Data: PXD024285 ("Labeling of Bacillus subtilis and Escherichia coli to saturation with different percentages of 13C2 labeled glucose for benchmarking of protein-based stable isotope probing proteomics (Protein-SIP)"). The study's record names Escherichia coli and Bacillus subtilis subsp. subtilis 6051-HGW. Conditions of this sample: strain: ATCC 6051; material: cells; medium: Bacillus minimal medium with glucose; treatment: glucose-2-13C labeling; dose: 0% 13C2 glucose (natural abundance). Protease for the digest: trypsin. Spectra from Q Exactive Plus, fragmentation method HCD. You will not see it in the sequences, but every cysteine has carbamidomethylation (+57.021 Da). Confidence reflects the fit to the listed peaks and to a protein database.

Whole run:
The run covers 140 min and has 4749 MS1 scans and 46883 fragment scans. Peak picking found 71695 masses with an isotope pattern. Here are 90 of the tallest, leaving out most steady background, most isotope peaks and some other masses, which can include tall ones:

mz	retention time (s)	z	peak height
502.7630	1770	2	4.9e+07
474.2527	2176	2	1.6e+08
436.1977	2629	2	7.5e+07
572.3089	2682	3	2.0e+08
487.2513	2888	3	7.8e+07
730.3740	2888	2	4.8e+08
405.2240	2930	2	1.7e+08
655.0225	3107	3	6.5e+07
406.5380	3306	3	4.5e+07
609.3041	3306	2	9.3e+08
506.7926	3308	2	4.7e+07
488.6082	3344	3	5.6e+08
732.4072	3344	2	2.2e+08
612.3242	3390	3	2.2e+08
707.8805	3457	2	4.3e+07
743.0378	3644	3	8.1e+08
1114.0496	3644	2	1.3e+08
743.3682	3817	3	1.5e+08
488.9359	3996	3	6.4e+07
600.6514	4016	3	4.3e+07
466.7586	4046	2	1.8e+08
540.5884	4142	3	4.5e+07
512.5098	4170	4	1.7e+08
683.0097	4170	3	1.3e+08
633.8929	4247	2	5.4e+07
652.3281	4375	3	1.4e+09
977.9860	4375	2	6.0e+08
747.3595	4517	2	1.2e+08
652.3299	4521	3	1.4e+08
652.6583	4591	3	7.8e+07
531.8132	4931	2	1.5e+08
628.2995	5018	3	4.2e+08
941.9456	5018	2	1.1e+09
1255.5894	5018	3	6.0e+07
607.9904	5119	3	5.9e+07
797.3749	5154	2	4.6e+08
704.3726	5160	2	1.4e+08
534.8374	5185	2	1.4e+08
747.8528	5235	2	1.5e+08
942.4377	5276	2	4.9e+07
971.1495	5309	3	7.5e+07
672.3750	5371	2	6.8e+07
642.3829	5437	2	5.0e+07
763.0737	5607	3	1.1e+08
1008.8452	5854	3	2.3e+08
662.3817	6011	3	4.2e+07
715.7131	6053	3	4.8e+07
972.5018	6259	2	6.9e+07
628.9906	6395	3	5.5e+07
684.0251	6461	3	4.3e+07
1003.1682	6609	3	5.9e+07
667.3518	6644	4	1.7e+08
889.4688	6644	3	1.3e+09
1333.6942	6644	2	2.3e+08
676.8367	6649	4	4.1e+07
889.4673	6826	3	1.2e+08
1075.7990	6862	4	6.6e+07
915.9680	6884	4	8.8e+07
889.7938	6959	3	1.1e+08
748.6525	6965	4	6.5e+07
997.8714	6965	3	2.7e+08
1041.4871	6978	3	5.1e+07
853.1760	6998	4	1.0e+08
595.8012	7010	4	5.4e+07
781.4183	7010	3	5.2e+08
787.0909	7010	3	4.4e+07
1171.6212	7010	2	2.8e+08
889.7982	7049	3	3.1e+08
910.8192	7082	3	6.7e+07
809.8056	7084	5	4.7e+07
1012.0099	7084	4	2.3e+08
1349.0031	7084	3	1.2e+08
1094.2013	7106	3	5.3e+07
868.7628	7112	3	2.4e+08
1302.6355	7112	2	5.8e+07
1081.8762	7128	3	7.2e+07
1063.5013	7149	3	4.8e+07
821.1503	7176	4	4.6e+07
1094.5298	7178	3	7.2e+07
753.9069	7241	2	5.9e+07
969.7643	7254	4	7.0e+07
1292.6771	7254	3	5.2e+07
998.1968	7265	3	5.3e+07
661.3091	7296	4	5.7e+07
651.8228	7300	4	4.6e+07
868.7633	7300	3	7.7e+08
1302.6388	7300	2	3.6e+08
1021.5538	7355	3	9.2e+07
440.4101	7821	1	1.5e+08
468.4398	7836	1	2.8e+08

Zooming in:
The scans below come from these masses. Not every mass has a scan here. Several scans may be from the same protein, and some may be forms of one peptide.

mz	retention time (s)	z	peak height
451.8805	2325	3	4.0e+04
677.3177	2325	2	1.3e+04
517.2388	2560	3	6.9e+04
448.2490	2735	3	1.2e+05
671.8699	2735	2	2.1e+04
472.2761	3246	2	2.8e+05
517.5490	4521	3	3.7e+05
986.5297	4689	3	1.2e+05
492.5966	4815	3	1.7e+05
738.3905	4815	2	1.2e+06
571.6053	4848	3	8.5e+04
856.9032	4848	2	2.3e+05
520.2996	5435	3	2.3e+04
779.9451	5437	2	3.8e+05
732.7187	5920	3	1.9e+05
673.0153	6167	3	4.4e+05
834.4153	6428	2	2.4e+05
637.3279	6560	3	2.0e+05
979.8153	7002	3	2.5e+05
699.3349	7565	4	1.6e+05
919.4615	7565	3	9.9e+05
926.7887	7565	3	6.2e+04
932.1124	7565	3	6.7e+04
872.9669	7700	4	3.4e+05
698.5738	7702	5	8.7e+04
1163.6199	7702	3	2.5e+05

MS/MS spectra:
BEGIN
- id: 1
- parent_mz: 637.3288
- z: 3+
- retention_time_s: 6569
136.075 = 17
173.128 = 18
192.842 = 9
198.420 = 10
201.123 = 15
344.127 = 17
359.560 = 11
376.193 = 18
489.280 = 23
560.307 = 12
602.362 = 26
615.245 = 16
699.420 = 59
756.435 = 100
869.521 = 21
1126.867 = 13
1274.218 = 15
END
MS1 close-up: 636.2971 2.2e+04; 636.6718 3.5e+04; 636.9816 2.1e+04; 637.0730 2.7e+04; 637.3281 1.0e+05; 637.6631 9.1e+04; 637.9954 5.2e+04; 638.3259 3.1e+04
Candidate: VGDPMDPDTIIGPLINSR
How sure: 0.90
Also possible: none in contention
Source protein: Benzaldehyde dehydrogenase YfmT (yfmT, O06478)
What each peak is:
int(DPM): 344.13
y3: 376.19
y4: 489.28
y5: 602.36
b6: 615.25
y6: 699.42
y7: 756.44
y8: 869.52

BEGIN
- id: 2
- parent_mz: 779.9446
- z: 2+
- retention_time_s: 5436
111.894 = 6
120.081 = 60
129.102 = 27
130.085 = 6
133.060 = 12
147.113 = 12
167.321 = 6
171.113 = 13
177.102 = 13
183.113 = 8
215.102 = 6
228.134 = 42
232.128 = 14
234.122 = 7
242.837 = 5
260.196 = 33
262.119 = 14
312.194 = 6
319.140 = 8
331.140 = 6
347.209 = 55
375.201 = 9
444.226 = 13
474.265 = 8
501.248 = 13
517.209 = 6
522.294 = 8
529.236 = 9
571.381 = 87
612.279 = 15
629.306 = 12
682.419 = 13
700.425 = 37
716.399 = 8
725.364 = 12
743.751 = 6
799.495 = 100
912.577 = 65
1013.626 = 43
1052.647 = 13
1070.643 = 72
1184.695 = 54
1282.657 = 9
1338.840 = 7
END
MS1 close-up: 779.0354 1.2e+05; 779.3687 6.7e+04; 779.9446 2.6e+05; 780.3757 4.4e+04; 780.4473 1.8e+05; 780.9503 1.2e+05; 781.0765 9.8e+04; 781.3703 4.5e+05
Candidate: LGGFNGTIVEPTILK
How sure: 0.99
Also possible: none in contention
Source protein: Benzaldehyde dehydrogenase YfmT (yfmT, O06478)
What each peak is:
imm(F): 120.08
y1-H2O: 129.10
y1-NH3: 130.09
y1: 147.11
b2: 171.11
b3: 228.13
int(FN-CO): 234.12
y2: 260.20
int(FN): 262.12
int(PTI): 312.19
int(GFN): 319.14
a4: 347.21
b4: 375.20
b6-NH3: 529.24
y5: 571.38
b7-H2O: 629.31
y6-H2O: 682.42
y6: 700.43
y7: 799.50
y8: 912.58
y9: 1013.63
y10-H2O: 1052.65
y10: 1070.64
y11: 1184.70
b13-NH3: 1282.66

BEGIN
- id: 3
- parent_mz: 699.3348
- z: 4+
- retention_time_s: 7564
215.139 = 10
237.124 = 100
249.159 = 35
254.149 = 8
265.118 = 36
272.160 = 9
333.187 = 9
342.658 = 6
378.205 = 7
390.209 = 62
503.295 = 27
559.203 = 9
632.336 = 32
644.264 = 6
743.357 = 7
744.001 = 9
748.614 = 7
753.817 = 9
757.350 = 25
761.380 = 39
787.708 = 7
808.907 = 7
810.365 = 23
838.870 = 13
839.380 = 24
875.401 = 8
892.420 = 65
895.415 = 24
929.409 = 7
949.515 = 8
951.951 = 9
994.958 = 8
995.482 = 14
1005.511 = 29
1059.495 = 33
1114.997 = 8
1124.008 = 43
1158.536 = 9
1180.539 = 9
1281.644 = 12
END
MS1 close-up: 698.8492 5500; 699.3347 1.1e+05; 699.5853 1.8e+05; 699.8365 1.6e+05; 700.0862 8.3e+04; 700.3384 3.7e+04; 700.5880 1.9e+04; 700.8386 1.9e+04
Candidate: AVTYIEENEEAIIYLIMEELGGTR plus a calcium ion in place of two protons (+37.947 Da), site not determined
How sure: 0.45
Also possible: AVTYIEENEEAIIYLIMEEIGGTR with a calcium ion in place of two protons (+37.947 Da); the site is not settled - 0.45
Leucine and isoleucine cannot be told apart here.
Source protein: Benzaldehyde dehydrogenase YfmT (yfmT, O06478)
What each peak is, taking the likeliest candidate:
int(TY-CO): 237.12
b3-H2O: 254.15
int(TY): 265.12
b3: 272.16
y3: 333.19
y4: 390.21
y5: 503.30
y6: 632.34
y7-H2O: 743.36
y7: 761.38
y8-NH3: 875.40
y8: 892.42
y17²⁺: 994.96
y9: 1005.51
y18²⁺: 1059.50
y19-H2O²⁺: 1115.00
y19²⁺: 1124.01
y20²⁺: 1180.54
y11: 1281.64

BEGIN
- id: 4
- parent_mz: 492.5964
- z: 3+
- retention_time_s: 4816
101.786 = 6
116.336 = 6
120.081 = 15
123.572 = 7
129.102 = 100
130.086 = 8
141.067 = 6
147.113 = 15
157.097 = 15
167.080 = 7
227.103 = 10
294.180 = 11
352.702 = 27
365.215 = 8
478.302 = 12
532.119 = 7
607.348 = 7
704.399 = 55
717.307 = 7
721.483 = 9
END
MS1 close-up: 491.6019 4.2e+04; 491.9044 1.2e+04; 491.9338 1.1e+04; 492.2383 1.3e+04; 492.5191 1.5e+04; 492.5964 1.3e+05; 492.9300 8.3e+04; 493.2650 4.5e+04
Candidate: GVANSELTPELAFK
How sure: 0.99
Also possible: none in contention
Source protein: Phosphoglucosamine mutase (glmM, O34824)
What each peak is:
imm(F): 120.08
a2: 129.10
y1-NH3: 130.09
y1: 147.11
b2: 157.10
int(PE): 227.10
y2: 294.18
y6²⁺: 352.70
y3: 365.22
y4: 478.30
y5: 607.35
y6: 704.40

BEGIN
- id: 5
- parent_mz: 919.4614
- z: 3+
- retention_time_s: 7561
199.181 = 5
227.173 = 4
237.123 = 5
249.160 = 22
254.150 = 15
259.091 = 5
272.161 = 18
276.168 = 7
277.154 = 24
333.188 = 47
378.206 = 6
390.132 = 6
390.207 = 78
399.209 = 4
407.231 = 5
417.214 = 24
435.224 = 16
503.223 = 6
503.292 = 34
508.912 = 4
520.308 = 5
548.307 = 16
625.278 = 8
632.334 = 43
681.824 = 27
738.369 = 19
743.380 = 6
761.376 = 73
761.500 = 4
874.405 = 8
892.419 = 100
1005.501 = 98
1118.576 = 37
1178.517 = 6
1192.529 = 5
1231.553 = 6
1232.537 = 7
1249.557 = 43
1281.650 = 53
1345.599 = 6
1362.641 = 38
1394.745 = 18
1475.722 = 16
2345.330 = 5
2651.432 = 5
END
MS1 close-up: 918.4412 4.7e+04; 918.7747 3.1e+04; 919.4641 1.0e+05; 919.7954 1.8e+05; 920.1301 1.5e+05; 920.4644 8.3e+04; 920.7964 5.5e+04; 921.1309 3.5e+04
Candidate: AVTYIEENEEAIIYLIMEELGGTR
How sure: 0.50
Also possible: AVTYIEENEEAIIYLIMEEIGGTR - 0.50
Leucine and isoleucine cannot be told apart here.
Source protein: Benzaldehyde dehydrogenase YfmT (yfmT, O06478)
What each peak is, taking the likeliest candidate:
int(II-CO): 199.18
int(II): 227.17
int(YI-CO): 249.16
b3-H2O: 254.15
int(EE): 259.09
b3: 272.16
y2: 276.17
int(YI): 277.15
y3: 333.19
int(MEE): 390.13
y4: 390.21
a4: 407.23
b4-H2O: 417.21
b4: 435.22
y5: 503.29
b5: 548.31
y6: 632.33
y7: 761.38
y8-H2O: 874.41
y8: 892.42
y9: 1005.50
y10: 1118.58
b10: 1178.52
b11-H2O: 1231.55
b11-NH3: 1232.54
b11: 1249.56
y11: 1281.65
b12-NH3: 1345.60
b12: 1362.64
y12: 1394.75
b13: 1475.72

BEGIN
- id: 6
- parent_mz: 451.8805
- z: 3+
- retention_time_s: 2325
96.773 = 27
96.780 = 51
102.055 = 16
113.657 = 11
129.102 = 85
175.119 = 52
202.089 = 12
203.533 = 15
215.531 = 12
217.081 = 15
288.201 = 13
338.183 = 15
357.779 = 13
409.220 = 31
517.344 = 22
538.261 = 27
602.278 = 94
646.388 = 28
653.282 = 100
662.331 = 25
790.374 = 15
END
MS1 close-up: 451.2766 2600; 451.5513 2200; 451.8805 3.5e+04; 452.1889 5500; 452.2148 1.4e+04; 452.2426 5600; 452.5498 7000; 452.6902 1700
Candidate: KATADDVDEAYR
How sure: 0.99
Also possible: none in contention
Source protein: Benzaldehyde dehydrogenase YfmT (yfmT, O06478)
What each peak is:
imm(E): 102.06
y1: 175.12
y2: 338.18
y3: 409.22
y4: 538.26
b6: 602.28
y5: 653.28

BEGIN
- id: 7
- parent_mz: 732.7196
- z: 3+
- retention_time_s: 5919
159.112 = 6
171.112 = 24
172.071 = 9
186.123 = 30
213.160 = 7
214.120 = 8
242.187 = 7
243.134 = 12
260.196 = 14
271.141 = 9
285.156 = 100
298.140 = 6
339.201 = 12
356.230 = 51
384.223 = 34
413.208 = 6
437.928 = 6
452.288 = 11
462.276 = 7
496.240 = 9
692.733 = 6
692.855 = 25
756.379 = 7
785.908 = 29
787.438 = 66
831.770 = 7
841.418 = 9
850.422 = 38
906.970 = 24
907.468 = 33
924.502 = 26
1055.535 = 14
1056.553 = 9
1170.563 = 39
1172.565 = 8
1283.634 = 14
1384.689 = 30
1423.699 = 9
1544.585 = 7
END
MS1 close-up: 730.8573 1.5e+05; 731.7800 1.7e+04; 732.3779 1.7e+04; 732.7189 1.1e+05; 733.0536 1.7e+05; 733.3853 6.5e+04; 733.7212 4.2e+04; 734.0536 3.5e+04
Candidate: LGNVLESVTLDMHPEVAMIK
How sure: 0.99
Also possible: none in contention
Source protein: 4-diphosphocytidyl-2-C-methyl-D-erythritol kinase (ispE, P37550)
What each peak is:
b2: 171.11
int(GN): 172.07
int(NV-CO): 186.12
int(VL): 213.16
int(NV): 214.12
y2-H2O: 242.19
int(LE): 243.13
y2: 260.20
int(GNV): 271.14
b3: 285.16
a4: 356.23
b4: 384.22
y4: 462.28
y12²⁺: 692.86
y14²⁺: 785.91
y7: 787.44
y15-H2O²⁺: 841.42
y15²⁺: 850.42
y16²⁺: 906.97
y8-NH3: 907.47
y8: 924.50
y9: 1055.54
y10: 1170.56
y11: 1283.63
y12: 1384.69

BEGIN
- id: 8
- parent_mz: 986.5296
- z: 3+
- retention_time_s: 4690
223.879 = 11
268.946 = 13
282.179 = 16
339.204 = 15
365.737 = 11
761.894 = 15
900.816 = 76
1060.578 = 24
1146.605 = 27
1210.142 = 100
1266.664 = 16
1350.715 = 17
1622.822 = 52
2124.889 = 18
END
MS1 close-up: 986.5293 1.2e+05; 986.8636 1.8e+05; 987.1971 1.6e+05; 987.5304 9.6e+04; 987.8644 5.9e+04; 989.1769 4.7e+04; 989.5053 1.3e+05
Candidate: SVAPALGAGN[Deamidated]GVVLKPHEETPICGGTLIAK
How sure: 0.30
Also possible: anything else - 0.70
Source protein: Benzaldehyde dehydrogenase YfmT (yfmT, O06478), if the peptide is right
What each peak is:
int(PAL): 282.18
int(VAPA): 339.20
y27³⁺: 900.82
y24²⁺: 1210.14
y25²⁺: 1266.66
y27²⁺: 1350.72
y15: 1622.82

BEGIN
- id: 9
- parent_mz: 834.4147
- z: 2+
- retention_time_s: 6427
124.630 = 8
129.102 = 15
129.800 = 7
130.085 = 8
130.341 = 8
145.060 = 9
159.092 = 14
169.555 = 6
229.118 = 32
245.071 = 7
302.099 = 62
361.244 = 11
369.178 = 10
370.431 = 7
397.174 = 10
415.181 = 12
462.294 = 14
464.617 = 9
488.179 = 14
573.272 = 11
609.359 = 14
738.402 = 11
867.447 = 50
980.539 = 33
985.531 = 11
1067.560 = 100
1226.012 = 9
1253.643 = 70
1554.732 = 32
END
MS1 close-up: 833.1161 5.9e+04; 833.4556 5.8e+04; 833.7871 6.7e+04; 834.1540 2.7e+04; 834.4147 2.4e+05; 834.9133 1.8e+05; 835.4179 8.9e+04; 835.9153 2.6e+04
Candidate: LN[Deamidated]GEWSLEEFTTLK
How sure: 0.99
Also possible: none in contention
Source protein: Benzaldehyde dehydrogenase YfmT (yfmT, O06478)
What each peak is:
y1-H2O: 129.10
y1-NH3: 130.09
imm(W): 159.09
b2: 229.12
int(N[Deamidated]GE): 302.10
y3: 361.24
b4-H2O: 397.17
b4: 415.18
y4: 462.29
int(N[Deamidated]GEW): 488.18
y5: 609.36
y6: 738.40
y7: 867.45
y8: 980.54
y9: 1067.56
y10: 1253.64
y13: 1554.73

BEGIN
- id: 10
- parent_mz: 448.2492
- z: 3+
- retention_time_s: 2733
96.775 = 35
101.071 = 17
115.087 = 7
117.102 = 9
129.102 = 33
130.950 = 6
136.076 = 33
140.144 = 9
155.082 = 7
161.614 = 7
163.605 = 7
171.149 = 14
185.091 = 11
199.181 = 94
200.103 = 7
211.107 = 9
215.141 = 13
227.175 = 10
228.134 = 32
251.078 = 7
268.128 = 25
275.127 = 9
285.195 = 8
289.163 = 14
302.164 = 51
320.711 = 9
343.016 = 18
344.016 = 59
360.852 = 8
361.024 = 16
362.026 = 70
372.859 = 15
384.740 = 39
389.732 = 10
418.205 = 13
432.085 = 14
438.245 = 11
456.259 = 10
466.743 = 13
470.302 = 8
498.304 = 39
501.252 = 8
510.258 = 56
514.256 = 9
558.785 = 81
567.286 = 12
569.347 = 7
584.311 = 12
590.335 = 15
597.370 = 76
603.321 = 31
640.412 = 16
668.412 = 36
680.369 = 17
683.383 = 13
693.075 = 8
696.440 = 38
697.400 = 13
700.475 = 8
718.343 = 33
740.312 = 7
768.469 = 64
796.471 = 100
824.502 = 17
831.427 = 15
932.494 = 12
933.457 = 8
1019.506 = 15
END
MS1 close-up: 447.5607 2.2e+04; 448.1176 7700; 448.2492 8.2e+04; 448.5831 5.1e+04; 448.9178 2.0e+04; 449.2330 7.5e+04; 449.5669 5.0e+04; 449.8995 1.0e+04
Candidate: ILPSTIDGKENR
How sure: 0.99
Also possible: none in contention
Source protein: Benzaldehyde dehydrogenase YfmT (yfmT, O06478)
What each peak is:
a2: 199.18
b2: 227.18
y2: 289.16
y5²⁺: 302.16
y10³⁺: 372.86
y3: 418.21
y8²⁺: 466.74
y9-H2O²⁺: 501.25
y9²⁺: 510.26
y10²⁺: 558.79
y5: 603.32
y6: 718.34
y7: 831.43
y9: 1019.51

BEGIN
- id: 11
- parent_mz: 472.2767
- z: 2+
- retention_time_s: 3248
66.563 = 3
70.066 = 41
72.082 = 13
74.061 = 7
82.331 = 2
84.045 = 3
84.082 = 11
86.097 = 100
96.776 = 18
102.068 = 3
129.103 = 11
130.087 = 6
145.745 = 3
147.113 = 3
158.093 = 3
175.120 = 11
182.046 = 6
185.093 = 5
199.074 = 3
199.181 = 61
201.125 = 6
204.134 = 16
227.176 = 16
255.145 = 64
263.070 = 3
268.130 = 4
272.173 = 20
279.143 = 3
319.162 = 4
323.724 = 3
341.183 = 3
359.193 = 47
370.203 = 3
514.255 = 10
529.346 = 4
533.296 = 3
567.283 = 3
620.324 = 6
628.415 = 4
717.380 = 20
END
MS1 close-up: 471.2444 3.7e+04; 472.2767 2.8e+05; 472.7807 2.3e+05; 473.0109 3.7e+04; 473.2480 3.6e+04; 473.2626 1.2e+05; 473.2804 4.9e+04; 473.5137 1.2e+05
Against scan 10, the neutral mass is about 399.19 Da lighter. The peaks in common include that scan's b2. Moved by the same mass, divided by the ion's charge: scan 10's y5 to 204.13 (y2 here), y6 to 319.16 (y3 here), y9 to 620.32 (y6 here), y10²⁺ to 359.19 (y7²⁺ here).
Candidate: ILPSTIDGK
How sure: 0.99
Also possible: none in contention
Source protein: Benzaldehyde dehydrogenase YfmT (yfmT, O06478)
What each peak is:
imm(P): 70.07
imm(T): 74.06
imm(K-NH3): 84.08
imm(L/I): 86.10
y1-H2O: 129.10
y1-NH3: 130.09
y1: 147.11
int(PS): 185.09
a2: 199.18
y2: 204.13
b2: 227.18
y3: 319.16
y7²⁺: 359.19
int(PSTID): 514.26
y5: 533.30
y6: 620.32
y7: 717.38

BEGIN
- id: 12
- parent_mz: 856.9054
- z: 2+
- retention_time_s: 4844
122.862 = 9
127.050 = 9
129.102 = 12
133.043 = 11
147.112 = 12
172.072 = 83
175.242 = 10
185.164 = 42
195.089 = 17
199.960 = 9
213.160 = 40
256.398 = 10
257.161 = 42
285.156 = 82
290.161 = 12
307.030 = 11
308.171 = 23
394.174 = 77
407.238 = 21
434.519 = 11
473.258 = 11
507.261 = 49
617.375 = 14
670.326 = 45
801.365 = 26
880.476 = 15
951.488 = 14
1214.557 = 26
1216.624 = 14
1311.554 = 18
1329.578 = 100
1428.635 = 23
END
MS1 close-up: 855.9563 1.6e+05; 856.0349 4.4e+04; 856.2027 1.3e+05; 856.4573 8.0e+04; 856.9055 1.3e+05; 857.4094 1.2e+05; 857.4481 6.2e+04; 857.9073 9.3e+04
Candidate: GNIVDGDQIMYICSK
How sure: 0.99
Also possible: none in contention
Source protein: Phosphoglucosamine mutase (glmM, O34824)
What each peak is:
y1-H2O: 129.10
imm(C(cam)): 133.04
y1: 147.11
b2: 172.07
int(IV-CO): 185.16
int(IV): 213.16
a3: 257.16
b3: 285.16
y3: 394.17
y4: 507.26
y5: 670.33
y6: 801.37
y10: 1214.56
y11-H2O: 1311.55
y11: 1329.58
y12: 1428.64

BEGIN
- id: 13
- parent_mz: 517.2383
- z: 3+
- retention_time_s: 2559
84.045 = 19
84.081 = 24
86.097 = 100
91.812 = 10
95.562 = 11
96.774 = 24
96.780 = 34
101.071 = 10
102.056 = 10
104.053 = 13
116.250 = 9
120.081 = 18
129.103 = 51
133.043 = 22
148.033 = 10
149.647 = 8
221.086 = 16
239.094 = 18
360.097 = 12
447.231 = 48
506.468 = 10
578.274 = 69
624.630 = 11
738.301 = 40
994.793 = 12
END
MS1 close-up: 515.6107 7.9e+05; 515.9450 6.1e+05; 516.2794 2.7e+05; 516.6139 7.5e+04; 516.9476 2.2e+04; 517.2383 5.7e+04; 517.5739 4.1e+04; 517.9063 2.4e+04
Candidate: FTHQGQICMSANR
How sure: 0.90
Also possible: none in contention
Source protein: Benzaldehyde dehydrogenase YfmT (yfmT, O06478)
What each peak is:
imm(Q-NH3): 84.05
imm(L/I): 86.10
imm(Q): 101.07
imm(M): 104.05
imm(F): 120.08
imm(C(cam)): 133.04
y4: 447.23
y5: 578.27
y6: 738.30

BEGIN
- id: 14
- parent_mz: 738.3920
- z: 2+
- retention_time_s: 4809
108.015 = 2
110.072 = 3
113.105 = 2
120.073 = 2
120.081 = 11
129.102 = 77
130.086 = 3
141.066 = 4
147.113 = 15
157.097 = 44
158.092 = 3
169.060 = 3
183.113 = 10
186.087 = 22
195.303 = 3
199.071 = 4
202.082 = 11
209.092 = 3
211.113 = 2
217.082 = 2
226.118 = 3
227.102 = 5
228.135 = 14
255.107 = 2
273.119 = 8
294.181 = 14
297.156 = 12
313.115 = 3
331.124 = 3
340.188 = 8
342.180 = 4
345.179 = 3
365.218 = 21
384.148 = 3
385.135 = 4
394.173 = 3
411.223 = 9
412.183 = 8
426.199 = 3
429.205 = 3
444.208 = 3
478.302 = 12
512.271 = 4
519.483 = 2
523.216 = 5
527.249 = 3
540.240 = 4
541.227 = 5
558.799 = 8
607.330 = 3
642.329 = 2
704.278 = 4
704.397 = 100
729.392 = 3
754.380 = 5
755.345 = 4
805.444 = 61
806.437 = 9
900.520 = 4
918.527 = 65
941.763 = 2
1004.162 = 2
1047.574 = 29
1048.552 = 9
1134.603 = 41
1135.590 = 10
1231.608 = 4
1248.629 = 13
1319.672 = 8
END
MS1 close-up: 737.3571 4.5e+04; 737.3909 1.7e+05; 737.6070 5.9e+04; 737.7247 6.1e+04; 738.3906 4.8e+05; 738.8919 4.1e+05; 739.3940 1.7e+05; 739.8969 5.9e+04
The same neutral mass as scan 4, at another charge and at about the same time. Shared peaks include that scan's b2, y1, y2, y3, y4 and y6.
Candidate: GVANSELTPELAFK
How sure: 0.99
Also possible: none in contention
Source protein: Phosphoglucosamine mutase (glmM, O34824)
What each peak is:
imm(F): 120.08
a2: 129.10
y1-NH3: 130.09
y1: 147.11
b2: 157.10
int(AN-CO): 158.09
int(AN): 186.09
int(SE-H2O): 199.07
int(NS): 202.08
int(PE-H2O): 209.09
int(SE): 217.08
int(PE): 227.10
b3: 228.14
int(ANS-H2O): 255.11
int(ANS): 273.12
y2: 294.18
int(NSE-H2O): 313.12
int(NSE): 331.12
int(PEL): 340.19
b4: 342.18
y3: 365.22
int(PELA): 411.22
b5-NH3: 412.18
b5: 429.21
int(NSEL): 444.21
y4: 478.30
b6-H2O: 540.24
b6-NH3: 541.23
y10-H2O²⁺: 558.80
y6: 704.40
parent-H2O²⁺: 729.39
y7: 805.44
y8-H2O: 900.52
y8: 918.53
y9: 1047.57
y10: 1134.60
y11-NH3: 1231.61
y12: 1319.67

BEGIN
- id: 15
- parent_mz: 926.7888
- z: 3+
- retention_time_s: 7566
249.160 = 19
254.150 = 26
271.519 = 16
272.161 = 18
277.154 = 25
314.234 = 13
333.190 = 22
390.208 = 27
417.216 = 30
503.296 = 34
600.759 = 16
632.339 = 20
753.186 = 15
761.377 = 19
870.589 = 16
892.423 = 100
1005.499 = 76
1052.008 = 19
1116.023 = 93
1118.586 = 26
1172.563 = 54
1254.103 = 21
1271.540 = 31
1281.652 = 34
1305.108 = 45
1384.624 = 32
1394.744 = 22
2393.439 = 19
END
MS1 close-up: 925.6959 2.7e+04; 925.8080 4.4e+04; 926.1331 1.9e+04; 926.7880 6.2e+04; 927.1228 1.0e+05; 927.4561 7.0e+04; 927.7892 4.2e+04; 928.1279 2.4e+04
Candidate: AVTYIEENEEAIIYLIMEELGGTR and a sodium ion in place of a proton (+21.982 Da), position not fixed by the fragments
How sure: 0.45
Also possible: AVTYIEENEEAIIYLIMEEIGGTR, carrying a sodium ion in place of a proton (+21.982 Da) at an undetermined site - 0.45
Leucine and isoleucine cannot be told apart here.
Source protein: Benzaldehyde dehydrogenase YfmT (yfmT, O06478)
What each peak is, taking the likeliest candidate:
int(YI-CO): 249.16
b3-H2O: 254.15
b3: 272.16
int(YI): 277.15
y3: 333.19
y4: 390.21
b4-H2O: 417.22
y5: 503.30
y6: 632.34
y7: 761.38
y8: 892.42
y9: 1005.50
y19²⁺: 1116.02
y10: 1118.59
y20²⁺: 1172.56
y21²⁺: 1254.10
b11: 1271.54
y11: 1281.65
b12: 1384.62
y12: 1394.74

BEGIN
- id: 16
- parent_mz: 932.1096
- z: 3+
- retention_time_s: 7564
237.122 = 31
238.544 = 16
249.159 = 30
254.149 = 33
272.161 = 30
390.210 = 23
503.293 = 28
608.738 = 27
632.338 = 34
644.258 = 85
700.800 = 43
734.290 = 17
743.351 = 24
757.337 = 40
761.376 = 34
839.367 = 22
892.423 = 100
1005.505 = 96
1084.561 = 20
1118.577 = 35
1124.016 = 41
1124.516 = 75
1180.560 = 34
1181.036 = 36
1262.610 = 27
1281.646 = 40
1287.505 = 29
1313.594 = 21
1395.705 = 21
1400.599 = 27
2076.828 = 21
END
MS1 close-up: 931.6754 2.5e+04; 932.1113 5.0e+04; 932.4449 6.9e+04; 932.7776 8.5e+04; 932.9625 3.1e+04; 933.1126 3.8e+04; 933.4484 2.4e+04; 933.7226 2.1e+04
Candidate: AVTYIEENEEAIIYLIMEELGGTR + a calcium ion in place of two protons (+37.947 Da) (site open)
How sure: 0.45
Also possible: AVTYIEENEEAIIYLIMEEIGGTR plus a calcium ion in place of two protons (+37.947 Da), site not determined - 0.45
Leucine and isoleucine cannot be told apart here.
Source protein: Benzaldehyde dehydrogenase YfmT (yfmT, O06478)
What each peak is, taking the likeliest candidate:
b3-H2O: 254.15
b3: 272.16
y4: 390.21
y5: 503.29
y6: 632.34
y7: 761.38
y8: 892.42
y9: 1005.51
y10: 1118.58
y19²⁺: 1124.02
y19²⁺ M+1: 1124.52
y20²⁺: 1180.56
y11: 1281.65
b11: 1287.51
b12: 1400.60

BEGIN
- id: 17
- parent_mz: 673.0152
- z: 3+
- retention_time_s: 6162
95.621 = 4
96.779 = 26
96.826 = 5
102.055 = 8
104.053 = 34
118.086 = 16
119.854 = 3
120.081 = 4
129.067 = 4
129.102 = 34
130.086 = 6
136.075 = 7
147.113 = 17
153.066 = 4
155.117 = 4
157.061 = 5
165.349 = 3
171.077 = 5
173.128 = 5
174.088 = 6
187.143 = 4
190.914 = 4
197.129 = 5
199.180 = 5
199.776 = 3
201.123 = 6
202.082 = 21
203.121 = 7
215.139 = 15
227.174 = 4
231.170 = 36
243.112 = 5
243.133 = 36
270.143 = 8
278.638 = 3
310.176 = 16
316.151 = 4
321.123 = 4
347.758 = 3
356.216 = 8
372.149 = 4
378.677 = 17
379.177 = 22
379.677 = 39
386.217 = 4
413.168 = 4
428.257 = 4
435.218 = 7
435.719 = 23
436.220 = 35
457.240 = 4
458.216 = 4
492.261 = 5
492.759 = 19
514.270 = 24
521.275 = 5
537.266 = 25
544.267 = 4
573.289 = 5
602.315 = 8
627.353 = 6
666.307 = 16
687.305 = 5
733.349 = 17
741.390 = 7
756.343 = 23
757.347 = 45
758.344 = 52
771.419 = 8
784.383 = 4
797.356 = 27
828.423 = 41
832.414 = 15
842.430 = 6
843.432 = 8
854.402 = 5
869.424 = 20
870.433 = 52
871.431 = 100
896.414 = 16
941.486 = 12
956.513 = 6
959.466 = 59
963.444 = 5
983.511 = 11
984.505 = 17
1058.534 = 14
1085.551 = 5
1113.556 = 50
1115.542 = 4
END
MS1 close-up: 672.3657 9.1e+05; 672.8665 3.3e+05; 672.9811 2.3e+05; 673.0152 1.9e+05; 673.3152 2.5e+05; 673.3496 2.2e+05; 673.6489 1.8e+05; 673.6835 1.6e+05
Candidate: LKDDTVVSTVMSNLGFYK
How sure: 0.99
Also possible: none in contention
Source protein: Phosphoglucosamine mutase (glmM, O34824)
What each peak is:
imm(M): 104.05
imm(F): 120.08
y1-H2O: 129.10
y1-NH3: 130.09
imm(Y): 136.08
y1: 147.11
b5-NH3²⁺: 278.64
y2: 310.18
int(DTV): 316.15
b7²⁺: 386.22
y3: 457.24
y4: 514.27
b10-NH3²⁺: 521.28
b5: 573.29
y5: 627.35
y6: 741.39
b7: 771.42
y7: 828.42
b9-H2O: 941.49
y8: 959.47
y9: 1058.53

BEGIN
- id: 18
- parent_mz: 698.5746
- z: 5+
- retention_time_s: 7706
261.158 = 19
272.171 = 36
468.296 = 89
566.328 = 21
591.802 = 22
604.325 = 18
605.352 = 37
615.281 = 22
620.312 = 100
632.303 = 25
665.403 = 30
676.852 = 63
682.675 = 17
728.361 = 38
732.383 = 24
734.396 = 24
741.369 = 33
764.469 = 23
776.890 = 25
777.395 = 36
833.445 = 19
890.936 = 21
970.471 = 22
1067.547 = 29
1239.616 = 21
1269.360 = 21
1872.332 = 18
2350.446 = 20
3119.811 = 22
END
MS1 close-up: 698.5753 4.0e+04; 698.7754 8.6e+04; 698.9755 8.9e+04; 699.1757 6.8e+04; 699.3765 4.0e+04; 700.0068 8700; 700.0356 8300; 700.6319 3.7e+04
Candidate: IFENAGIPAGLLNVVVTDIAEIGDSFVEHPVPR
How sure: 0.90
Also possible: none in contention
Source protein: Benzaldehyde dehydrogenase YfmT (yfmT, O06478)
What each peak is:
b2: 261.16
y2: 272.17
y4: 468.30
int(PAGLLN): 566.33
y10²⁺: 591.80
y5: 605.35
b6-NH3: 615.28
y11²⁺: 620.31
b6: 632.30
y12²⁺: 676.85
b7-NH3: 728.36
y6: 734.40
y13²⁺: 741.37
y14²⁺: 776.89
y14²⁺ M+1: 777.40
y15²⁺: 833.45
y16²⁺: 890.94
y9: 1067.55
y11: 1239.62

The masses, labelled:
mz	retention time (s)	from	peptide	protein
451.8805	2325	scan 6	KATADDVDEAYR	yfmT
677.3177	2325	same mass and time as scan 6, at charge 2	KATADDVDEAYR	yfmT
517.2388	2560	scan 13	FTHQGQICMSANR	yfmT
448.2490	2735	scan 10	ILPSTIDGKENR	yfmT
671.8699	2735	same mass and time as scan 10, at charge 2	ILPSTIDGKENR	yfmT
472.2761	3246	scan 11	ILPSTIDGK	yfmT
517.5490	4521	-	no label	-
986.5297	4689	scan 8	SVAPALGAGN[Deamidated]GVVLKPHEETPICGGTLIAK (only a guess)	yfmT, if the peptide is right
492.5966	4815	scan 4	GVANSELTPELAFK	glmM
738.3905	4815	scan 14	GVANSELTPELAFK	glmM
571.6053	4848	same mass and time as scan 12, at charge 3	GNIVDGDQIMYICSK	glmM
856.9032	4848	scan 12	GNIVDGDQIMYICSK	glmM
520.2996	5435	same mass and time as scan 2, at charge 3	LGGFNGTIVEPTILK	yfmT
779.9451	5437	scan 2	LGGFNGTIVEPTILK	yfmT
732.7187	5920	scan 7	LGNVLESVTLDMHPEVAMIK	ispE
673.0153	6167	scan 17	LKDDTVVSTVMSNLGFYK	glmM
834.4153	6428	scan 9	LN[Deamidated]GEWSLEEFTTLK	yfmT
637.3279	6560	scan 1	VGDPMDPDTIIGPLINSR	yfmT
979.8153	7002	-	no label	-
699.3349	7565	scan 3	AVTYIEENEEAIIYLIMEELGGTR + a calcium ion in place of two protons (+37.947 Da) (site open) (I or L uncertain)	yfmT
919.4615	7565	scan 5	AVTYIEENEEAIIYLIMEELGGTR (I or L uncertain)	yfmT
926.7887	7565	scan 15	AVTYIEENEEAIIYLIMEELGGTR, carrying a sodium ion in place of a proton (+21.982 Da) at an undetermined site (I or L uncertain)	yfmT
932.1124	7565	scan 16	AVTYIEENEEAIIYLIMEELGGTR plus a calcium ion in place of two protons (+37.947 Da), site not determined (I or L uncertain)	yfmT
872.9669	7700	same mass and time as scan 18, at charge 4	IFENAGIPAGLLNVVVTDIAEIGDSFVEHPVPR	yfmT
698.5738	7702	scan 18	IFENAGIPAGLLNVVVTDIAEIGDSFVEHPVPR	yfmT
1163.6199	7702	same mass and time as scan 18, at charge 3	IFENAGIPAGLLNVVVTDIAEIGDSFVEHPVPR	yfmT

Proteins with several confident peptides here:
- Scans 1, 2, 3, 5, 6, 9, 10, 11, 13, 15, 16 and 18: 9 peptides of Benzaldehyde dehydrogenase YfmT (yfmT, O06478). These scans cover residues 41-52, 76-99, 127-138, 193-225, 280-292, 316-333, 355-369 and 459-472 of its 485 residues. Scan 8 may belong here too.
- Scans 4, 12, 14 and 17: 3 peptides of Phosphoglucosamine mutase (glmM, O34824). These scans cover residues 12-25, 253-267 and 275-292 of its 448 residues.